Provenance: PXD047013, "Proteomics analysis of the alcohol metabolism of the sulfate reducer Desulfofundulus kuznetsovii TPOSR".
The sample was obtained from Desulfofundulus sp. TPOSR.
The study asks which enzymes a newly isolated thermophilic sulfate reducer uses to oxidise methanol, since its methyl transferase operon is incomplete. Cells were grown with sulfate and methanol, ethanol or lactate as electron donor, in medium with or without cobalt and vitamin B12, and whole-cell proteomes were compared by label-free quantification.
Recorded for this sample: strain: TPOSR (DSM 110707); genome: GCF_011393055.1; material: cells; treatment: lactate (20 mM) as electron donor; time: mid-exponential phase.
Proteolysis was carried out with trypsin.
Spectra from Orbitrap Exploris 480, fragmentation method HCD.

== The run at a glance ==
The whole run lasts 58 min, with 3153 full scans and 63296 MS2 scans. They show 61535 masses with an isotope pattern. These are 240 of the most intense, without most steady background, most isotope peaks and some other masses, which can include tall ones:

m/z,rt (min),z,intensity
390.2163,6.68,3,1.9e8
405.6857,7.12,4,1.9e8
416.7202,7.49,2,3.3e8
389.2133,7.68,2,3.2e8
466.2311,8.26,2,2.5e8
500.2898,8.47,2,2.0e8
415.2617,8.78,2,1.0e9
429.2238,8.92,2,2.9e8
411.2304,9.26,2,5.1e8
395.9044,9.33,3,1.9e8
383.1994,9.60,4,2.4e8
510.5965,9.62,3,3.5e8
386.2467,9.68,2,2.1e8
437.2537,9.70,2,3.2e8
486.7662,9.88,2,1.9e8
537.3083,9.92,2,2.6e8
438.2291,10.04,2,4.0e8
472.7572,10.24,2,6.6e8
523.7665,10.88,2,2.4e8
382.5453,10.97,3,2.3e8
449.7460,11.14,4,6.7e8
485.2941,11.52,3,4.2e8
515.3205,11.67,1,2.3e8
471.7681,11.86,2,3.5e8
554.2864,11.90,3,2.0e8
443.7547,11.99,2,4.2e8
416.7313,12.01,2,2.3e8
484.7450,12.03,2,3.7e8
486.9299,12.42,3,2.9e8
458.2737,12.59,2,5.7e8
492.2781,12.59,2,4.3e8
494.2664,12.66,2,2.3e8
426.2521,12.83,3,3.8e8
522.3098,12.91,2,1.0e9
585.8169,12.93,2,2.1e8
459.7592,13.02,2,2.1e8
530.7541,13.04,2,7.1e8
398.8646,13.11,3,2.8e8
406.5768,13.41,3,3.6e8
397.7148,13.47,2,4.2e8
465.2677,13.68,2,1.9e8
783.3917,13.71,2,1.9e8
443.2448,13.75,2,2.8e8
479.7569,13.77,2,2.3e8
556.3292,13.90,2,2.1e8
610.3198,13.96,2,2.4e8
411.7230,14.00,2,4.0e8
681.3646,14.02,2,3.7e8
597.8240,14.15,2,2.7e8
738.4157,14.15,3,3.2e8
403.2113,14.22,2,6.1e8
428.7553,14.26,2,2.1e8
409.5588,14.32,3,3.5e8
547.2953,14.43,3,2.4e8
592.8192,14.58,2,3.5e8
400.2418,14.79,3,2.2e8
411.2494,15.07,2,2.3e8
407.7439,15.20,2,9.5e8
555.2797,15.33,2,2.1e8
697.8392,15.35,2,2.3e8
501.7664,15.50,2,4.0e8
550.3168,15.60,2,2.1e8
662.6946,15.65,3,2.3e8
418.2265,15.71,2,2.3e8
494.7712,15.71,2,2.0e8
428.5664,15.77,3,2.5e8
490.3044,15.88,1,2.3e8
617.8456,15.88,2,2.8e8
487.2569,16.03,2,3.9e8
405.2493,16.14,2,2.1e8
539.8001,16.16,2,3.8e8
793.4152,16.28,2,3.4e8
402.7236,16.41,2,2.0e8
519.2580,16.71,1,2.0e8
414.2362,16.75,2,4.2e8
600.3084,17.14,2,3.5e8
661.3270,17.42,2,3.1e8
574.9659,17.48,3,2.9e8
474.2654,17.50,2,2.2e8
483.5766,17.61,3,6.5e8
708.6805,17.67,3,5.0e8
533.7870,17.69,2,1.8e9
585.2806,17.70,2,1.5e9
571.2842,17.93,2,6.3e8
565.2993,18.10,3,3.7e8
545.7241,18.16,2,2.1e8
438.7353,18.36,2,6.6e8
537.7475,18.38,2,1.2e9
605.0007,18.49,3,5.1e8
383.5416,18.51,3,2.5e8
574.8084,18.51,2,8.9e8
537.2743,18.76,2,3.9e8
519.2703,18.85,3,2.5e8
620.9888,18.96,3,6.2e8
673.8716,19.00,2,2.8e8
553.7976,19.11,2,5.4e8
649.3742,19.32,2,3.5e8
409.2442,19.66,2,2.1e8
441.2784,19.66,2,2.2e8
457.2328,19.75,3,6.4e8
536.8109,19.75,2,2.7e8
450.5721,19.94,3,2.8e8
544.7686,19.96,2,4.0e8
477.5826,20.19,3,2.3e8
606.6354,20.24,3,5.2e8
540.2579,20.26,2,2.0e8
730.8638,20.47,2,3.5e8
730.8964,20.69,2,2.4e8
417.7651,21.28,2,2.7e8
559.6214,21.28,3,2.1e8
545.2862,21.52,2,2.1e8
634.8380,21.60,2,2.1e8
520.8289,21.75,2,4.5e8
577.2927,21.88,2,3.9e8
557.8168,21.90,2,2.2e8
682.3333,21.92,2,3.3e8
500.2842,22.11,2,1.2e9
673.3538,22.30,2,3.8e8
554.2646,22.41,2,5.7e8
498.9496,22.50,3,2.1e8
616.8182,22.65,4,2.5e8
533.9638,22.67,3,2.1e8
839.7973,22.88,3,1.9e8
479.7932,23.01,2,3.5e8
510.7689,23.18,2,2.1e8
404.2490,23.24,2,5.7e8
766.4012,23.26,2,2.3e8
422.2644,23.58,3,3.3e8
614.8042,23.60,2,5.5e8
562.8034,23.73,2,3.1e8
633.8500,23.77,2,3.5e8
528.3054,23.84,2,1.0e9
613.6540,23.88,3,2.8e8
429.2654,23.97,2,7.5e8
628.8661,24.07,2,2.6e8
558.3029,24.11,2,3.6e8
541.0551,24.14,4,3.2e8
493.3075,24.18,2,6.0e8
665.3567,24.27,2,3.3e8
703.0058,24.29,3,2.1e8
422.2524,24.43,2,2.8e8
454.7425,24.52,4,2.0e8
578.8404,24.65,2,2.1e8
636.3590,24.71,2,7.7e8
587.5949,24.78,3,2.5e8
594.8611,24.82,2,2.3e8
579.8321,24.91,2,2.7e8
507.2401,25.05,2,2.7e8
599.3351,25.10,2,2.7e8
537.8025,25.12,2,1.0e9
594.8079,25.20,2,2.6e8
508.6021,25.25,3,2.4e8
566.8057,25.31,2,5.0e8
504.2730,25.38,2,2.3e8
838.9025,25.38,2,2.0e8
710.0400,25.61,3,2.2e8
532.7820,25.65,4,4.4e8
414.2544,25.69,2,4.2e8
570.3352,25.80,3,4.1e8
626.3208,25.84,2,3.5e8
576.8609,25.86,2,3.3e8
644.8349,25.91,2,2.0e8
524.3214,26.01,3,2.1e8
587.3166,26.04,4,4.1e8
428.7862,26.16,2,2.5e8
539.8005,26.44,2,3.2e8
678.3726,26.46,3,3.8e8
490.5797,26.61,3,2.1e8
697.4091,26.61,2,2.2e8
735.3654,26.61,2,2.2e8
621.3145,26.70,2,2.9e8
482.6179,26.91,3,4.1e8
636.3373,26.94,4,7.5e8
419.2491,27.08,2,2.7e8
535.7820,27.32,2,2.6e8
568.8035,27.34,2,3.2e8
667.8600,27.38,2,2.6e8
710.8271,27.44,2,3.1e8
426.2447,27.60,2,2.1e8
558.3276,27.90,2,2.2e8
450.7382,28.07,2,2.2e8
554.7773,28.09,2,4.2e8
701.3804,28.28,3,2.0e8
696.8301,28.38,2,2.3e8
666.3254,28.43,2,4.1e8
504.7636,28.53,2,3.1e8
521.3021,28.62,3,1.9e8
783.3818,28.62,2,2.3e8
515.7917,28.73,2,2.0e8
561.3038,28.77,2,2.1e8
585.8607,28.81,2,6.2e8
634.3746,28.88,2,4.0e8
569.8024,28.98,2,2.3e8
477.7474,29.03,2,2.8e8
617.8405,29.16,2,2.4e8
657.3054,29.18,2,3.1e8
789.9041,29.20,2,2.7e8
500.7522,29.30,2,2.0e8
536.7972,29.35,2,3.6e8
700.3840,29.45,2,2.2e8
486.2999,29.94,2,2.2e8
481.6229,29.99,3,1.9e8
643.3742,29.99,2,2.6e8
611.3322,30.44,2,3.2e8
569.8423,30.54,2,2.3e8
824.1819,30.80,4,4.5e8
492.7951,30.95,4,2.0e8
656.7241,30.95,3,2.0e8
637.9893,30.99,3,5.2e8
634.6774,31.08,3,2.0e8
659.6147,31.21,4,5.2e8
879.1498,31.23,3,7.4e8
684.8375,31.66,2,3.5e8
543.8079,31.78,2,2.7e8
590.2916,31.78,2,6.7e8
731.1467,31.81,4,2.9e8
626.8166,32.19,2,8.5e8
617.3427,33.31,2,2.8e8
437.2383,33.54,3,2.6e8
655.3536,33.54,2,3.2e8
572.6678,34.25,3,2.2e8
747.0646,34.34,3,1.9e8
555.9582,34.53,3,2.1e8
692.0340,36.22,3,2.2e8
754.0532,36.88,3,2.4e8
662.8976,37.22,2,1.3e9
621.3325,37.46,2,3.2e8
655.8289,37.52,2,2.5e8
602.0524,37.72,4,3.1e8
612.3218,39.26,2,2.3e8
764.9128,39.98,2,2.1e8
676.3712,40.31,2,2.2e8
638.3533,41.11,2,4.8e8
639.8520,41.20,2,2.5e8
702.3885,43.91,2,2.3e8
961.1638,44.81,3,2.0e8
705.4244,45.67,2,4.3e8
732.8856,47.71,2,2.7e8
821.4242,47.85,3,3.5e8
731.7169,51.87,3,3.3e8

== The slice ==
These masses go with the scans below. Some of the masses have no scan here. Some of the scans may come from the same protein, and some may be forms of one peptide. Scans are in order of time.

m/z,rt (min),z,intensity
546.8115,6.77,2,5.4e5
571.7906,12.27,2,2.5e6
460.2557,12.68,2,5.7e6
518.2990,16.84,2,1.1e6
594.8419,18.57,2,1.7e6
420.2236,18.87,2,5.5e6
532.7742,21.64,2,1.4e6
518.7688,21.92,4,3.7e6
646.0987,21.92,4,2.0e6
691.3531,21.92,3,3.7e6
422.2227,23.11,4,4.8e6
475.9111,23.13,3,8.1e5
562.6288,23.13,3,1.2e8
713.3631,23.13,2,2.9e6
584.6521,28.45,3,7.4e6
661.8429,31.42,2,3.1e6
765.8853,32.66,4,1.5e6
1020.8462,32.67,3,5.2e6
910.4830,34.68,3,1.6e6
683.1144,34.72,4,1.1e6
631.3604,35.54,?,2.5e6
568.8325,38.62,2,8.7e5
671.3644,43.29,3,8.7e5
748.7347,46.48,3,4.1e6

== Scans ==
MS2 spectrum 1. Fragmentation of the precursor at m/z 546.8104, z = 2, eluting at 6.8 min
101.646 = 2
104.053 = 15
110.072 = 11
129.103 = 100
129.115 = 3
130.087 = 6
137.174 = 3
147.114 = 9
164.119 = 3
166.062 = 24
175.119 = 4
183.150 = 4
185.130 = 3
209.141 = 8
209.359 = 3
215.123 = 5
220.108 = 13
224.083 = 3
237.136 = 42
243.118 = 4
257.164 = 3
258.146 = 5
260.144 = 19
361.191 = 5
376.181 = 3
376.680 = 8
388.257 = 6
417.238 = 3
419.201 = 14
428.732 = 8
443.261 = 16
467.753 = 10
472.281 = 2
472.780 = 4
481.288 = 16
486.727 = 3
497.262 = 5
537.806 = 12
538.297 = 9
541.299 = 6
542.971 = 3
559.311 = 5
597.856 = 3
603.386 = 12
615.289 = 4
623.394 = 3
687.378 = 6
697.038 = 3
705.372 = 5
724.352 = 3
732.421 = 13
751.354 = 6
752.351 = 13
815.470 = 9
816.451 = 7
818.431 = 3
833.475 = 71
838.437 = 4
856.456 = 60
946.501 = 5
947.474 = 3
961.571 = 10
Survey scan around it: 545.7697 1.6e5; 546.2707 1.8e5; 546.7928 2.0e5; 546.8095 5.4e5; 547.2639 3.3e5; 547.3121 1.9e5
Likeliest peptide: MKTESKLQK
Assignment confidence: firm, 99%
Explained peaks:
ion	m/z
y_1	147.114
y_3	388.257
y_5	603.386
y_6	732.421
y_7	833.475
y_7 2+	417.238
y_8	961.571
y_8 2+	481.288
b_2	260.144
b_3	361.191
b_6	705.372
b_8	946.501
y_1-H2O	129.103
y_1-NH3	130.087
y_2-H2O	257.164
y_2-NH3	258.146
y_7-H2O	815.470
y_7-NH3	816.451
y_8-H2O 2+	472.281
y_8-NH3 2+	472.780
b_2-NH3	243.118
precursor-H2O 2+	537.806
precursor-NH3 2+	538.297
imm. M	104.053

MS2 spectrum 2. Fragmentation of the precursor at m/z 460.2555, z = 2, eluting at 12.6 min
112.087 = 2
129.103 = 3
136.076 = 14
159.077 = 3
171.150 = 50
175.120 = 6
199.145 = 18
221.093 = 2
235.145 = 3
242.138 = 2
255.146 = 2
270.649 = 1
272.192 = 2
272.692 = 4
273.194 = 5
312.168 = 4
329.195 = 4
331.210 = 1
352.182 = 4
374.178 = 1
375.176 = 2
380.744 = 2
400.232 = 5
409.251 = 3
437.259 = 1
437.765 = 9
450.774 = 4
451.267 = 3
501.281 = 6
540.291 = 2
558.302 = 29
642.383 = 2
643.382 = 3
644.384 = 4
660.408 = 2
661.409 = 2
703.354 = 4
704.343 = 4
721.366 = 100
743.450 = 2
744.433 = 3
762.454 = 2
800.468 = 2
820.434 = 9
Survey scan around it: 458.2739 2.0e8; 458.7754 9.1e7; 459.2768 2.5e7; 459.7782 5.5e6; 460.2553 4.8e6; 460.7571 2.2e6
Likeliest peptide: VVYGTAGPR
Assignment confidence: firm, 99%
Explained peaks:
ion	m/z
y_1	175.120
y_3	329.195
y_4	400.232
y_5	501.281
y_6	558.302
y_7	721.366
y_8	820.434
b_2	199.145
y_2-NH3	255.146
y_3-NH3	312.168
y_5-H2O 2+	242.138
y_6-H2O	540.291
y_6-H2O 2+	270.649
y_7-H2O	703.354
y_7-NH3	704.343
y_7-H2O 2+	352.182
a_2	171.150
internal-GT	159.077
internal-YG	221.093
imm. R-NH3	112.087
imm. Y	136.076

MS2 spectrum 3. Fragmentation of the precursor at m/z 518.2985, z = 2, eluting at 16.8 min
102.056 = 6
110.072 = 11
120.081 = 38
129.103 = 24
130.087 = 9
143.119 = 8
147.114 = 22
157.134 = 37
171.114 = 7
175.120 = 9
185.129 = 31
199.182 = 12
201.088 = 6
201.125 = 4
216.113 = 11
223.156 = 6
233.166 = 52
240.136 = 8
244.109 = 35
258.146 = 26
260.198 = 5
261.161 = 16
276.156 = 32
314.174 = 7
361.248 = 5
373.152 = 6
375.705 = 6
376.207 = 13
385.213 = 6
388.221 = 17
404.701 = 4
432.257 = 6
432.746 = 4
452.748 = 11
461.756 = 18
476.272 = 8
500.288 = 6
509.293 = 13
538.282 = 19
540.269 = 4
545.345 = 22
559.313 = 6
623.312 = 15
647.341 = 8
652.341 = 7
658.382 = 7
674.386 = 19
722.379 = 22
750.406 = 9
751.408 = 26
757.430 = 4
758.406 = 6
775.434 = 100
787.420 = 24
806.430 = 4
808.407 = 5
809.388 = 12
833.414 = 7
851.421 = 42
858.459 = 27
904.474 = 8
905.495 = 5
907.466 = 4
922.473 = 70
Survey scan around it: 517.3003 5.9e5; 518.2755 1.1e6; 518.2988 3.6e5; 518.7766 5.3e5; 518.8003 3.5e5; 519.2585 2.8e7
Likeliest peptide: IFTEIREK
Assignment confidence: firm, 99%
Explained peaks:
ion	m/z
y_1	147.114
y_2	276.156
y_3	432.257
y_4	545.345
y_5	674.386
y_6	775.434
y_6 2+	388.221
y_7 2+	461.756
b_2	261.161
y_1-H2O	129.103
y_1-NH3	130.087
y_2-H2O	258.146
y_6-H2O	757.430
y_6-NH3	758.406
y_7-H2O 2+	452.748
a_2	233.166
precursor-H2O 2+	509.293
internal-TEIR	500.288
imm. E	102.056
imm. F	120.081
Likely co-fragmented peptide: IAEVM[+15.9949]DTLK, 2+, precursor 518.28. Ions: b_2 185.129, y_2 260.198, b_3 314.174, y_3 361.248, y_4 476.272, y_5 623.312, y_6 722.379, y_7 851.421

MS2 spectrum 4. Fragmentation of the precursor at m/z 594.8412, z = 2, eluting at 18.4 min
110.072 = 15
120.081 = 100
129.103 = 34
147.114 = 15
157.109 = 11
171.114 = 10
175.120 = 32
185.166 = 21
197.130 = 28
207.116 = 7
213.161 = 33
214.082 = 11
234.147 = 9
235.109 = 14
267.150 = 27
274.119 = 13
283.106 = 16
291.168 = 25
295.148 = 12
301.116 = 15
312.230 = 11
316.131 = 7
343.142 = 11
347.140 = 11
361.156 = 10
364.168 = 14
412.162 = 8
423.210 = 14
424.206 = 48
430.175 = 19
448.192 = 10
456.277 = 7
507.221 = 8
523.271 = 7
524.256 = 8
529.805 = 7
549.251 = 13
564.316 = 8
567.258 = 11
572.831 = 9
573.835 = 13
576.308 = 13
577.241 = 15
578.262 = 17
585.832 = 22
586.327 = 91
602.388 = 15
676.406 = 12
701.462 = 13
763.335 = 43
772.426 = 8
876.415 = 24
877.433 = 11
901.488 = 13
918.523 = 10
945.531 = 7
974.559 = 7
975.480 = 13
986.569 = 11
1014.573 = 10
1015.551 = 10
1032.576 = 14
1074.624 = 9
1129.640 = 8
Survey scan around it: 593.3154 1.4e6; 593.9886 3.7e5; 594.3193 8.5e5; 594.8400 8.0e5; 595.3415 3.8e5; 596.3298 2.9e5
Likeliest peptide: RNLELTSSLR
Assignment confidence: fair, 80%
Explained peaks:
ion	m/z
y_1	175.120
y_6	676.406
y_8	918.523
y_9	1032.576
b_8	901.488
b_9	1014.573
y_1-H2O	157.109
y_9-NH3	1015.551
a_9	986.569
precursor-H2O 2+	585.832
precursor-NH3 2+	586.327

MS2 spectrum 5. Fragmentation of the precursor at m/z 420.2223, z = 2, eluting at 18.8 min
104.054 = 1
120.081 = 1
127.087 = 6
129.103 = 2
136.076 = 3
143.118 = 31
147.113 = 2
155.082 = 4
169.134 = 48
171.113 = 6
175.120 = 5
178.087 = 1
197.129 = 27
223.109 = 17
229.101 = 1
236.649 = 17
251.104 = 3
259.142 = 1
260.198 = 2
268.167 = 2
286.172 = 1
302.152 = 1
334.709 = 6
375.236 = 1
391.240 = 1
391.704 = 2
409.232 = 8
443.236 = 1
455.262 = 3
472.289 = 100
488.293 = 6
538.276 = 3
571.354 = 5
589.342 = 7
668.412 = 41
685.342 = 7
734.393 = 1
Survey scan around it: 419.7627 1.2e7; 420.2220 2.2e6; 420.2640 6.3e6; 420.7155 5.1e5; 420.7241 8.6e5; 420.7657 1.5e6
Likeliest peptide: SYTPMLK
Assignment confidence: fair, 80%
Explained peaks:
ion	m/z
y_1	147.113
y_2	260.198
y_3	391.240
y_4	488.293
y_5	589.342
b_2	251.104
y_1-H2O	129.103
y_5-H2O 2+	286.172
y_6-H2O	734.393
a_2	223.109
imm. M	104.054
imm. Y	136.076

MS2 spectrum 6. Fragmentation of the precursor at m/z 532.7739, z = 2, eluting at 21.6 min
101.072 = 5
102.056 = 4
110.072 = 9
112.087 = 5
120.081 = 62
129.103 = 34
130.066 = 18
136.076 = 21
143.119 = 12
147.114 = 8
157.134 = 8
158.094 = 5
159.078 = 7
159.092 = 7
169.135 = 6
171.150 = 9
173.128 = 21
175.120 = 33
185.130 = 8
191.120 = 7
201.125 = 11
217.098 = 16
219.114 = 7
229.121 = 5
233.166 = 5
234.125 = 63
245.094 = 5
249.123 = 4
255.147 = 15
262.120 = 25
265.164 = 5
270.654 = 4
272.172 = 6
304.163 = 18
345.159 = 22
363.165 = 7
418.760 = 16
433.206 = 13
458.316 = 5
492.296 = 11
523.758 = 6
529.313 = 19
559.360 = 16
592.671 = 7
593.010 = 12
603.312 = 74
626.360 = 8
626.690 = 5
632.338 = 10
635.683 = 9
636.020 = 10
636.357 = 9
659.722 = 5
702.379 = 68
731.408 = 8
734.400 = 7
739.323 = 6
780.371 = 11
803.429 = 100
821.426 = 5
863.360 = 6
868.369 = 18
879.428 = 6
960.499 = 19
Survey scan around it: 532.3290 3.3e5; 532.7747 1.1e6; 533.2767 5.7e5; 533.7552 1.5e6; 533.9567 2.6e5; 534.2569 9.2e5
Likeliest peptide: NFTVAVEER
Assignment confidence: firm, 99%
Explained peaks:
ion	m/z
y_1	175.120
y_2	304.163
y_3	433.206
y_5	603.312
y_6	702.379
y_7	803.429
b_2	262.120
b_3	363.165
b_6	632.338
y_1-NH3	158.094
b_2-NH3	245.094
b_3-H2O	345.159
a_2	234.125
internal-TV-CO	173.128
internal-TV	201.125
internal-VE	229.121
internal-FT	249.123
imm. E	102.056
imm. R-NH3	112.087
imm. F	120.081

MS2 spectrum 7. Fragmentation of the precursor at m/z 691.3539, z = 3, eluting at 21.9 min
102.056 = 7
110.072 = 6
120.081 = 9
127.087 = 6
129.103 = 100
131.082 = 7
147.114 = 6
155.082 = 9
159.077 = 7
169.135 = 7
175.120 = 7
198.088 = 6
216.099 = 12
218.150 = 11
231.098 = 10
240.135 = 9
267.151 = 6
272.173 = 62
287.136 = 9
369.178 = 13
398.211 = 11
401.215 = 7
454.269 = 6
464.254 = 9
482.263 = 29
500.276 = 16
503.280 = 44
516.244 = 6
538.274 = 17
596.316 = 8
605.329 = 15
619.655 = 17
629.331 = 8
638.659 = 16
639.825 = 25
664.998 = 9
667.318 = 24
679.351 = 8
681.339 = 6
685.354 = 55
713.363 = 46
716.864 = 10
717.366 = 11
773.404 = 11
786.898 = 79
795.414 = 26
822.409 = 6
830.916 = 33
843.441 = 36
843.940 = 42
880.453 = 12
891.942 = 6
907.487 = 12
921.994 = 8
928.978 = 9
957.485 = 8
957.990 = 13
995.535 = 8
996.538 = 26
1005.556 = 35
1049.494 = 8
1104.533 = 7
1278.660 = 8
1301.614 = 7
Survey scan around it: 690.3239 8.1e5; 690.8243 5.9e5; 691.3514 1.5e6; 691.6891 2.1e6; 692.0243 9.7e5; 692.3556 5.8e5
Likeliest peptide: unknown

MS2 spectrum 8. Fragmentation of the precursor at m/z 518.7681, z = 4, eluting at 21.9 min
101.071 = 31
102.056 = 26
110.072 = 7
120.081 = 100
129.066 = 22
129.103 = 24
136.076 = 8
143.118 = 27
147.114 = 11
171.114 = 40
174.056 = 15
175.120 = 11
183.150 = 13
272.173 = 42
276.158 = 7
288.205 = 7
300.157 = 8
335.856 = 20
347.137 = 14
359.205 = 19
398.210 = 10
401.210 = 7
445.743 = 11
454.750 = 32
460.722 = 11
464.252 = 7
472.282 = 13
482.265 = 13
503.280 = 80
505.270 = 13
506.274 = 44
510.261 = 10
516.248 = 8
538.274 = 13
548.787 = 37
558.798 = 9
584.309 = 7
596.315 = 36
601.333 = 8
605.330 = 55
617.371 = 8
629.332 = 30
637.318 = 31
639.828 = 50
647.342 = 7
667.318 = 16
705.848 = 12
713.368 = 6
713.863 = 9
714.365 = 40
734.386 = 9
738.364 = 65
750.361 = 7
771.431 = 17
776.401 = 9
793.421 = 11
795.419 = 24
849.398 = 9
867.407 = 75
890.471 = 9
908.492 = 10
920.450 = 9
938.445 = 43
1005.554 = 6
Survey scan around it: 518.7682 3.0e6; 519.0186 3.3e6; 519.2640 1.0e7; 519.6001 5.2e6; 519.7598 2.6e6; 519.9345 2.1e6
Likeliest peptide: unassigned

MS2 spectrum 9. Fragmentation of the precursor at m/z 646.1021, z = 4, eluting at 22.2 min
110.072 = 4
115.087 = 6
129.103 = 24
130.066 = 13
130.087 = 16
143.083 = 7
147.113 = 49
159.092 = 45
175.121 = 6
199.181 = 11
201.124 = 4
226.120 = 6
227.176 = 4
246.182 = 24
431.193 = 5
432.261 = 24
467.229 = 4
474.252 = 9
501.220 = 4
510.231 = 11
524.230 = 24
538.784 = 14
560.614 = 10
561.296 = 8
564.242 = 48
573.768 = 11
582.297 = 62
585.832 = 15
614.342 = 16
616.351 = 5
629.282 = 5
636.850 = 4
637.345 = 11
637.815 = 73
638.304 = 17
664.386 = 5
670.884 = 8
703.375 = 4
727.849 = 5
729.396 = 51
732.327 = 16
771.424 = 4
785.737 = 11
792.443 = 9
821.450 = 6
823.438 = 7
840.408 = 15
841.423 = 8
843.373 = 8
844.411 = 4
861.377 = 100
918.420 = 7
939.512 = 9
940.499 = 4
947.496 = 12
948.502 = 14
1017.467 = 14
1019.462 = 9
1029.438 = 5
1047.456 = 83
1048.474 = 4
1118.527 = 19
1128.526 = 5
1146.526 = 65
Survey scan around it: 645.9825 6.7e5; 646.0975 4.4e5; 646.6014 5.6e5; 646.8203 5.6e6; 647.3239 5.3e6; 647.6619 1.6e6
Likeliest peptide: LLDSGHFAVTAEIGPPKHASAHGIR
Assignment confidence: good, 90%
Explained peaks:
ion	m/z
y_1	175.121
y_11 2+	585.832
y_12 2+	614.342
y_13 2+	670.884
y_16 2+	821.450
y_23 3+	785.737
y_24 3+	823.438
b_2	227.176
b_8	841.423
b_9	940.499
a_2	199.181
imm. H	110.072
Likely co-fragmented peptide: TDHFQLVYNR, 2+, precursor 646.82. Ions: y_5 664.386, y_6 792.443, y_7 939.512, b_9 1118.527

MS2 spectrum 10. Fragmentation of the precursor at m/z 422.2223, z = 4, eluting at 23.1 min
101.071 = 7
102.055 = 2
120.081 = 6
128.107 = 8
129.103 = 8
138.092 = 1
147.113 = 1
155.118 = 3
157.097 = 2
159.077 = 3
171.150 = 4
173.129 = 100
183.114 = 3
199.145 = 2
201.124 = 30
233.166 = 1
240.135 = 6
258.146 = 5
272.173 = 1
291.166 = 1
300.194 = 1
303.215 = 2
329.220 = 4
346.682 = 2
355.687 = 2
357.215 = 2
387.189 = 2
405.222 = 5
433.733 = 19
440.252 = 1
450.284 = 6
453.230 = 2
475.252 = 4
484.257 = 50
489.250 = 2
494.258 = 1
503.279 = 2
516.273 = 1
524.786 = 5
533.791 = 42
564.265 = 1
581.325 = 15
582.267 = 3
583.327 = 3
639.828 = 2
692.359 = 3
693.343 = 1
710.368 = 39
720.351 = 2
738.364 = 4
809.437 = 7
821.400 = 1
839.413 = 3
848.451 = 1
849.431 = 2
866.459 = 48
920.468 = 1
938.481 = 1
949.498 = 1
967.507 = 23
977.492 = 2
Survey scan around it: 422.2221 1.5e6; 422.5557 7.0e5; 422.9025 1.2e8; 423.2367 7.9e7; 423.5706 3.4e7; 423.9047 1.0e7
Likeliest peptide: no peptide assigned

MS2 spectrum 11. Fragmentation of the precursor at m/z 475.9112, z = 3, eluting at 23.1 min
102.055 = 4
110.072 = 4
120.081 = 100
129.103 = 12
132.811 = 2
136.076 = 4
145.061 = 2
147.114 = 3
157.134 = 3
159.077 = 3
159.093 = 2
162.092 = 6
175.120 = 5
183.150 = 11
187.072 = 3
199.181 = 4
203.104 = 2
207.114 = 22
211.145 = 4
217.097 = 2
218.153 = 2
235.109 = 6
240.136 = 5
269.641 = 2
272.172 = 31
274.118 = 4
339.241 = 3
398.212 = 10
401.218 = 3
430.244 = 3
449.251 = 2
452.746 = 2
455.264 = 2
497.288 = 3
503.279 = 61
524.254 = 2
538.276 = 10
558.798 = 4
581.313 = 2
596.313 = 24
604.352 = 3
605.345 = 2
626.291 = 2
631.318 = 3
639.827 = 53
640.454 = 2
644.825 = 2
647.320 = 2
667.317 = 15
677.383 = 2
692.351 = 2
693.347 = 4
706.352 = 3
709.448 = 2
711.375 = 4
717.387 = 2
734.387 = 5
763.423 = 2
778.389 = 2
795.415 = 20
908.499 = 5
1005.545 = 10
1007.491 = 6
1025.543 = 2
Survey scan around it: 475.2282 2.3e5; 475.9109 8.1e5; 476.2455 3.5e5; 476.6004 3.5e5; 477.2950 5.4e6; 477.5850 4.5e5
Likeliest peptide: FSGEPIKEHEPR
Assignment confidence: firm, 99%
Explained peaks:
ion	m/z
y_1	175.120
y_2	272.172
y_3	401.218
y_4	538.276
y_4 2+	269.641
y_5	667.317
y_6	795.415
y_6 2+	398.212
y_7	908.499
y_8	1005.545
y_8 2+	503.279
y_10 2+	596.313
y_11 2+	639.827
b_2	235.109
b_6	631.318
y_6-NH3	778.389
y_9-H2O 2+	558.798
b_2-H2O	217.097
b_3-H2O	274.118
b_9-H2O	1007.491
a_2	207.114
internal-SG	145.061
internal-GE-CO	159.077
internal-PI-CO	183.150
internal-GE	187.072
internal-PI	211.145
internal-PIK	339.241
internal-PIKEH	605.345
internal-PIKEHE	734.387
imm. E	102.055
imm. H	110.072
imm. F	120.081

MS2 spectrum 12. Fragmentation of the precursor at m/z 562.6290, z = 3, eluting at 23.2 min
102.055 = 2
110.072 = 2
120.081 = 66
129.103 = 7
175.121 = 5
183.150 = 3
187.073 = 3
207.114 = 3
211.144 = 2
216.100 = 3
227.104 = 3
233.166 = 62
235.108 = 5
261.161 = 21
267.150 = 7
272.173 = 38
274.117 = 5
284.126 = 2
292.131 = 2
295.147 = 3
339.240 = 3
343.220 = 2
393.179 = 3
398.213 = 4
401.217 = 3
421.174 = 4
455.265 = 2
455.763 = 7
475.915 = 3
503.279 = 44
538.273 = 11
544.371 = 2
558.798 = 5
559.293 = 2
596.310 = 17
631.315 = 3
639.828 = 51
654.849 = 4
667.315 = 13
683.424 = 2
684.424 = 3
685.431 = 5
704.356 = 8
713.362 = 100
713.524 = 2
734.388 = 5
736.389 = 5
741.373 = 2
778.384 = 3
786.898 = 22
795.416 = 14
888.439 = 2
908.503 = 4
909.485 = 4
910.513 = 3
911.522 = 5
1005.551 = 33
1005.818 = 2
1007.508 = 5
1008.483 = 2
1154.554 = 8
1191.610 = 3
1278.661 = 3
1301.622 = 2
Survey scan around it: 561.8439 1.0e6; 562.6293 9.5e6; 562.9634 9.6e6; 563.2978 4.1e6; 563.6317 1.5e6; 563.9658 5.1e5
Likeliest peptide: none found

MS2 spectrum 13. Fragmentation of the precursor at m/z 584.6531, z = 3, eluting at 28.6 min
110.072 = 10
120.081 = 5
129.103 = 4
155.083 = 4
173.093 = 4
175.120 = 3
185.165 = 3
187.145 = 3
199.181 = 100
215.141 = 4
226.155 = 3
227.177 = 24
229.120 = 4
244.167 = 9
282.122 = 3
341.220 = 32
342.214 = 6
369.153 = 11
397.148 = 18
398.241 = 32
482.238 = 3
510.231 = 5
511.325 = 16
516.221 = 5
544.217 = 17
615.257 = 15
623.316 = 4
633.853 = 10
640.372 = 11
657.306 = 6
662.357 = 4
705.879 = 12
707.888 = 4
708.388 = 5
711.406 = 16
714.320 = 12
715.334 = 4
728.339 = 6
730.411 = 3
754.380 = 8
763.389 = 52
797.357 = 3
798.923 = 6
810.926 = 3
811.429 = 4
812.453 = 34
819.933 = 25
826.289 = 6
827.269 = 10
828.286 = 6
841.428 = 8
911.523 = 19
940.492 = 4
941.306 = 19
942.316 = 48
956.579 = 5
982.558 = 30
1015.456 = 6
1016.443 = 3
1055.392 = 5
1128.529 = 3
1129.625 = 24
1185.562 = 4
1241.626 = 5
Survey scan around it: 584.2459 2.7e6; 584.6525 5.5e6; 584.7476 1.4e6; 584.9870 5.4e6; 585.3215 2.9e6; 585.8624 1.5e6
Compared with scan 9, the neutral mass is about 829.44 Da lighter. Recurring here: that scan's b_2, b_8 and b_9.
Likeliest peptide: LLDSGHFAVTAEIGPPK
Assignment confidence: firm, 99%
Explained peaks:
ion	m/z
y_2	244.167
y_3	341.220
y_4	398.241
y_5	511.325
y_6	640.372
y_7	711.406
y_8	812.453
y_9	911.523
y_10	982.558
y_11	1129.625
y_12 2+	633.853
y_13 2+	662.357
y_14 2+	705.879
y_15 2+	763.389
y_16 2+	819.933
b_2	227.177
b_6	623.316
b_8	841.428
b_9	940.492
b_12	1241.626
y_1-H2O	129.103
y_2-H2O	226.155
y_15-H2O 2+	754.380
y_16-H2O 2+	810.926
y_16-NH3 2+	811.429
a_2	199.181
internal-GP	155.083
internal-TA	173.093
internal-LD	229.120
internal-SGH	282.122
internal-DSGH	397.148
imm. H	110.072
imm. F	120.081

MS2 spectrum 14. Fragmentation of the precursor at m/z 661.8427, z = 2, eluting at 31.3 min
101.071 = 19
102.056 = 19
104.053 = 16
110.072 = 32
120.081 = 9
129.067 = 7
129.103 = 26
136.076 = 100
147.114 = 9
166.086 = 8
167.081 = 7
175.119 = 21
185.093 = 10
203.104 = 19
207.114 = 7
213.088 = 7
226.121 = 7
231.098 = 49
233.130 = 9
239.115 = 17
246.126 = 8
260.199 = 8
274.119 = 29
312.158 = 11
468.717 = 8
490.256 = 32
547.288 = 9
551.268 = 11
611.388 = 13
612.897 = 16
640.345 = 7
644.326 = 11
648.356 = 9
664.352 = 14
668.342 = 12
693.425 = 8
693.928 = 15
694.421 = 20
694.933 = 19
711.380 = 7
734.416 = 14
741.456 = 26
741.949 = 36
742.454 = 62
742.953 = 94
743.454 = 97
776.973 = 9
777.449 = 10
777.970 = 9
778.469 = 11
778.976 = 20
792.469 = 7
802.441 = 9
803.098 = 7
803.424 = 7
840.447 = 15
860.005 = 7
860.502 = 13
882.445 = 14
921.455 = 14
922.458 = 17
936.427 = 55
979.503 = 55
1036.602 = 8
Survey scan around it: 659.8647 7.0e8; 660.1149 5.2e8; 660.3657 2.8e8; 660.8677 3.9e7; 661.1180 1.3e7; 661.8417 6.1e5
Likeliest peptide: TELPGNAFQAFK
Assignment confidence: good, 90%
Explained peaks:
ion	m/z
y_1	147.114
y_5	640.345
y_6	711.380
y_8	882.445
y_9	979.503
y_9 2+	490.256
b_2	231.098
y_1-H2O	129.103
b_2-H2O	213.088
a_2	203.104
imm. Q	101.071
imm. E	102.056
imm. F	120.081

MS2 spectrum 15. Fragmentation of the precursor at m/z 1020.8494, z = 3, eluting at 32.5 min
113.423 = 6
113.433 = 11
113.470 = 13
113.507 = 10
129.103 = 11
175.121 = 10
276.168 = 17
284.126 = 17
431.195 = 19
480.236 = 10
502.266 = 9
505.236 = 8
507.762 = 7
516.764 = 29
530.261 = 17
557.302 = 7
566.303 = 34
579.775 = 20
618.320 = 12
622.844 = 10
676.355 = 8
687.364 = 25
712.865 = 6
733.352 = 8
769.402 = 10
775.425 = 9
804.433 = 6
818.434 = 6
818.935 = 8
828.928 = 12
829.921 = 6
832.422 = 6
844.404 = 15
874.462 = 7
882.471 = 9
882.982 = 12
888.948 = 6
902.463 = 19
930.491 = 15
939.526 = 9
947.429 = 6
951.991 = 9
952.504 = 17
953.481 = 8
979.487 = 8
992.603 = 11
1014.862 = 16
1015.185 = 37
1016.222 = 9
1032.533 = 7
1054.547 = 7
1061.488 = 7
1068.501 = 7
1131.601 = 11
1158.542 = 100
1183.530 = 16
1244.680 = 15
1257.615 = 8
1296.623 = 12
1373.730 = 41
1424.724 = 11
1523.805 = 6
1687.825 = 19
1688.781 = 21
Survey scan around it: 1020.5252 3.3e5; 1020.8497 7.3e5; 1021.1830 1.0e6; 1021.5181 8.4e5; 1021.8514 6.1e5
Likeliest peptide: EGRHPVVEQVLEPGEFVPNDVDLGGDTR
Assignment confidence: good, 90%
Explained peaks:
ion	m/z
y_1	175.121
y_2	276.168
y_5	505.236
y_6	618.320
y_7	733.352
y_8	832.422
y_10	1061.488
y_11	1158.542
y_11 2+	579.775
y_12	1257.615
y_16	1687.825
y_16 2+	844.404
b_4	480.236
b_6	676.355
b_7	775.425
b_9	1032.533
b_9 2+	516.764
b_10	1131.601
b_10 2+	566.303
b_11	1244.680
b_11 2+	622.844
b_12	1373.730
b_12 2+	687.364
b_15 2+	828.928
b_16 2+	902.463
b_17 2+	951.991
y_4-NH3	431.195
b_9-H2O 2+	507.762
b_10-H2O 2+	557.302
precursor-NH3 3+	1015.185
internal-EPG	284.126
internal-PGEFV	530.261

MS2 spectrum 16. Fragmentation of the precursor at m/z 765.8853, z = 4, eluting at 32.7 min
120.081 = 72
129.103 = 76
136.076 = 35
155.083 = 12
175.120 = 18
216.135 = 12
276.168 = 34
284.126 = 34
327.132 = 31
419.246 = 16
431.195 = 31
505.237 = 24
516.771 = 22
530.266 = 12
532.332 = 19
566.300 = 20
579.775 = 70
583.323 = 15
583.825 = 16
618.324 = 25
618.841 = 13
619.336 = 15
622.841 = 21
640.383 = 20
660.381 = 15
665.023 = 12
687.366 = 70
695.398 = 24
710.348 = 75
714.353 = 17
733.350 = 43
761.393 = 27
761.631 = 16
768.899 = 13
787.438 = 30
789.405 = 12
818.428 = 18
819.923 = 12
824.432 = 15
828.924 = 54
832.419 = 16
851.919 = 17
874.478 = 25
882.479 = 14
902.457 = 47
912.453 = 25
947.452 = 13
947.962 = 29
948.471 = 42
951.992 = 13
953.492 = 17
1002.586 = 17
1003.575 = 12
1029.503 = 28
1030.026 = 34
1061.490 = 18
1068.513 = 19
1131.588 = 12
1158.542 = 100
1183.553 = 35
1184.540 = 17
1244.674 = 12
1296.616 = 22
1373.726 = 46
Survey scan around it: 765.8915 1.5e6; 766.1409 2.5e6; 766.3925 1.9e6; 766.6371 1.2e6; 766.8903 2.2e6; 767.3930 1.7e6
The same neutral mass as scan 15, in a different charge state and at about the same time. Shared peaks include that scan's y_2, y_5, y_6, y_7, y_8, y_10, y_11 and y_11 2+.
Likeliest peptide: EGRHPVVEQVLEPGEFVPNDVDLGGDTR
Assignment confidence: firm, 99%
Explained peaks:
ion	m/z
y_1	175.120
y_2	276.168
y_5	505.237
y_6	618.324
y_7	733.350
y_8	832.419
y_9	947.452
y_10	1061.490
y_11	1158.542
y_11 2+	579.775
b_9 2+	516.771
b_10	1131.588
b_10 2+	566.300
b_11	1244.674
b_11 2+	622.841
b_12	1373.726
b_12 2+	687.366
b_15 2+	828.924
b_16 2+	902.457
b_17 2+	951.992
y_4-NH3	431.195
b_15-H2O 2+	819.923
precursor-NH3 4+	761.631
internal-PG	155.083
internal-EPG	284.126
internal-PND	327.132
internal-PGEFV	530.266
imm. F	120.081
Likely co-fragmented peptide: VGDRVLFSKYAGNEVKIDDEEYLIMR, 4+, precursor 765.65. Ions: y_3 419.246, y_4 532.332, b_6 640.383, y_5 695.398, y_6 824.432, b_8 874.478, y_8 1068.513, y_10 1296.616

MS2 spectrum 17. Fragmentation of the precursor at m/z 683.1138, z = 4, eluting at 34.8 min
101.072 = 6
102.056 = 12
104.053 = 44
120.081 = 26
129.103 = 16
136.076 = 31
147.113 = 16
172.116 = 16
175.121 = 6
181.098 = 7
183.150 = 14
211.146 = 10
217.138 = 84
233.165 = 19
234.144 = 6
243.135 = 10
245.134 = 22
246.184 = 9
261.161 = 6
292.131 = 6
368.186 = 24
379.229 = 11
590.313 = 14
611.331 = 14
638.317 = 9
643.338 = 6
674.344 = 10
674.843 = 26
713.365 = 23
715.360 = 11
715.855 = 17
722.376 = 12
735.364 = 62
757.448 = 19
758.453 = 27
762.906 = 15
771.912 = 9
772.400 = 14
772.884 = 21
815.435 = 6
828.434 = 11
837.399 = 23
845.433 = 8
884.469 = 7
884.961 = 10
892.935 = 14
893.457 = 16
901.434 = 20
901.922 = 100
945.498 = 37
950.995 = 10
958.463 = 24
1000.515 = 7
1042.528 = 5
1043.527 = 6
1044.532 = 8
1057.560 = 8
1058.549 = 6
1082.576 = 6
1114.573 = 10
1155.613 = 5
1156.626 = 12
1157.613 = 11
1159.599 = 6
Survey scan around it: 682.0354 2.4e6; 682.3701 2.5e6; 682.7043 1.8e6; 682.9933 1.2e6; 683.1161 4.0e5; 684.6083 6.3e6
Likeliest peptide: SKQEKDVIEVEGTVIEPLPNAMFR
Assignment confidence: good, 90%
Explained peaks:
ion	m/z
y_1	175.121
y_5	638.317
y_6	735.364
y_6 2+	368.186
y_8	945.498
b_7	815.435
b_9	1057.560
b_10	1156.626
b_11 2+	643.338
b_13 2+	722.376
b_14 2+	771.912
b_13-H2O 2+	713.365
b_14-H2O 2+	762.906
b_16-NH3 2+	884.469
imm. Q	101.072
imm. E	102.056
imm. M	104.053
imm. F	120.081

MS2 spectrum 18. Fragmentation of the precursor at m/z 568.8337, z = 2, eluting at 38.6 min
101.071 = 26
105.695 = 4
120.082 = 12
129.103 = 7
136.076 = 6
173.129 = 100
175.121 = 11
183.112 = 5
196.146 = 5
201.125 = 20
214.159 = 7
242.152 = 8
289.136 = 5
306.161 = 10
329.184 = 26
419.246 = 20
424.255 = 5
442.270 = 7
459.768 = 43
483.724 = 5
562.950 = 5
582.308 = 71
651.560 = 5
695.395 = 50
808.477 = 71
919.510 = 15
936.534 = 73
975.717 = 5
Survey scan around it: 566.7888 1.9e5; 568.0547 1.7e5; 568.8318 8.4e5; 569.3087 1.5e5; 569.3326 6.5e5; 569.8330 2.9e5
Likeliest peptide: SIQLIYLMR
Assignment confidence: firm, 99%
Explained peaks:
ion	m/z
y_1	175.121
y_2	306.161
y_3	419.246
y_4	582.308
y_5	695.395
y_6	808.477
y_7	936.534
b_2	201.125
b_3	329.184
b_4	442.270
y_2-NH3	289.136
y_7-NH3	919.510
b_2-H2O	183.112
b_4-H2O	424.255
a_2	173.129
internal-IQ	242.152
imm. Q	101.071
imm. Y	136.076

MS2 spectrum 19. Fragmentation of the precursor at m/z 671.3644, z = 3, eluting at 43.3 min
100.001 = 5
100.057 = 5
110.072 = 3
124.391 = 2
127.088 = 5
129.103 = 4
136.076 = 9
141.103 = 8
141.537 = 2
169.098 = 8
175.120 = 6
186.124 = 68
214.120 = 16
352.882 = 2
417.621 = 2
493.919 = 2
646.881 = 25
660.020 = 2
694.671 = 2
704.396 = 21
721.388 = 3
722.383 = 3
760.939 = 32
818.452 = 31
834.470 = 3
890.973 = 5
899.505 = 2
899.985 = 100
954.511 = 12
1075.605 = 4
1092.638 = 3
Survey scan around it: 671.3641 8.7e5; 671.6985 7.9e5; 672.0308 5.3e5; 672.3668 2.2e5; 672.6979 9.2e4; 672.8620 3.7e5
Likeliest peptide: no peptide assigned

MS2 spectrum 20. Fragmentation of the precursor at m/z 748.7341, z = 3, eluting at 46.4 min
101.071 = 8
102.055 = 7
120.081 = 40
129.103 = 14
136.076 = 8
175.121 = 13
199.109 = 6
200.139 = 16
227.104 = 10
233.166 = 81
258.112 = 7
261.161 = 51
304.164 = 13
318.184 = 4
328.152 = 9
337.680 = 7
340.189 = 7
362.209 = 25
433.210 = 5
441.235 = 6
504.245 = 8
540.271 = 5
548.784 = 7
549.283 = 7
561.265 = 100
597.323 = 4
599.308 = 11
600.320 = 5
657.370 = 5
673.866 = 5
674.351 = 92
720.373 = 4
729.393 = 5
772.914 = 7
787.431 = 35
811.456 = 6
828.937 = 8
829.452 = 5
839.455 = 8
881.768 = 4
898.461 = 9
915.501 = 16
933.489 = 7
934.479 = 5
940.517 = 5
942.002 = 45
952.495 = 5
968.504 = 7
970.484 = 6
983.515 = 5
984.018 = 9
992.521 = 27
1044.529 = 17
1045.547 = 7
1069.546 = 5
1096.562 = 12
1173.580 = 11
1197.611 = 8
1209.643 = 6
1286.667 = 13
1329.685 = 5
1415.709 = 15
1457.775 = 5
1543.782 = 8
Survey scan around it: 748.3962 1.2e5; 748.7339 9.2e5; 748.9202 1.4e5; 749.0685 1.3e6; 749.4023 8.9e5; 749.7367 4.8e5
Likeliest peptide: FITPELKELEEQILGAEER
Assignment confidence: firm, 99%
Explained peaks:
ion	m/z
y_1	175.121
y_2	304.164
y_3	433.210
y_4	504.245
y_5	561.265
y_6	674.351
y_6 2+	337.680
y_7	787.431
y_8	915.501
y_9	1044.529
y_10	1173.580
y_11	1286.667
y_12	1415.709
y_13	1543.782
y_14 2+	828.937
y_16 2+	942.002
y_17 2+	992.521
b_2	261.161
b_3	362.209
b_11	1329.685
b_12	1457.775
b_12 2+	729.393
y_8-NH3	898.461
y_16-NH3 2+	933.489
y_17-H2O 2+	983.515
y_17-NH3 2+	984.018
b_8-H2O	940.517
b_12-H2O 2+	720.373
a_2	233.166
internal-TP	199.109
internal-PE	227.104
internal-EQ	258.112
internal-TPE	328.152
internal-PEL	340.189
internal-ITPE	441.235
imm. Q	101.071
imm. E	102.055
imm. F	120.081

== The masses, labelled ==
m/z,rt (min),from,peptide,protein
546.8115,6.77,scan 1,MKTESKLQK,Methylenetetrahydrofolate reductase (A0A1M6DLP4)
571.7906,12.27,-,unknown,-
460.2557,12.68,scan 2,VVYGTAGPR,mutS
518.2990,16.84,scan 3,IFTEIREK,mutS
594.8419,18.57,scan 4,RNLELTSSLR (uncertain),"mutS, if the peptide is right"
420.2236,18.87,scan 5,SYTPMLK (uncertain),"mutS, if the peptide is right"
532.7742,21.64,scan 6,NFTVAVEER,mutS
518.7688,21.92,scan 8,unknown,-
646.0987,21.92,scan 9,LLDSGHFAVTAEIGPPKHASAHGIR,Methylenetetrahydrofolate reductase (A0A1M6DLP4)
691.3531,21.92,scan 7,unknown,-
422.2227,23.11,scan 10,unknown,-
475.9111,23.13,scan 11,FSGEPIKEHEPR,Methylenetetrahydrofolate reductase (A0A1M6DLP4)
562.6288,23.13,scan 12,unknown,-
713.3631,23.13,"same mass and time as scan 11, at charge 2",FSGEPIKEHEPR,Methylenetetrahydrofolate reductase (A0A1M6DLP4)
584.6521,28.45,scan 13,LLDSGHFAVTAEIGPPK,Methylenetetrahydrofolate reductase (A0A1M6DLP4)
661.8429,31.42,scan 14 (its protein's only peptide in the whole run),TELPGNAFQAFK,Uncharacterized protein (A0A1M6JBR6) (rests on one peptide)
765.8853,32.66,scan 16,EGRHPVVEQVLEPGEFVPNDVDLGGDTR,mutS
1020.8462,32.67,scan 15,EGRHPVVEQVLEPGEFVPNDVDLGGDTR,mutS
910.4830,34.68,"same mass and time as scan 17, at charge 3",SKQEKDVIEVEGTVIEPLPNAMFR,infA
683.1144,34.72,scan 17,SKQEKDVIEVEGTVIEPLPNAMFR,infA
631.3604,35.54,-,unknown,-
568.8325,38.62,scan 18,SIQLIYLMR,Methylenetetrahydrofolate reductase (A0A1M6DLP4)
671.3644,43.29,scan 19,unknown,-
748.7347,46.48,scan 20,FITPELKELEEQILGAEER,mutS

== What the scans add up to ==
- Scans 1, 9, 11, 13 and 18: 5 peptides of Methylenetetrahydrofolate reductase (SAMN02745219_00964, A0A1M6DLP4, Desulfofundulus thermosubterraneus). These scans cover residues 1-34, 128-136 and 145-156 of its 307 residues.
- Scans 2, 3, 6, 15, 16 and 20: 5 peptides of DNA mismatch repair protein MutS (mutS, A0A1M6BMV7, Desulfofundulus thermosubterraneus). These scans cover residues 356-364, 502-520, 528-535, 583-610 and 745-753 of its 868 residues. Scans 4 and 5 may belong here too.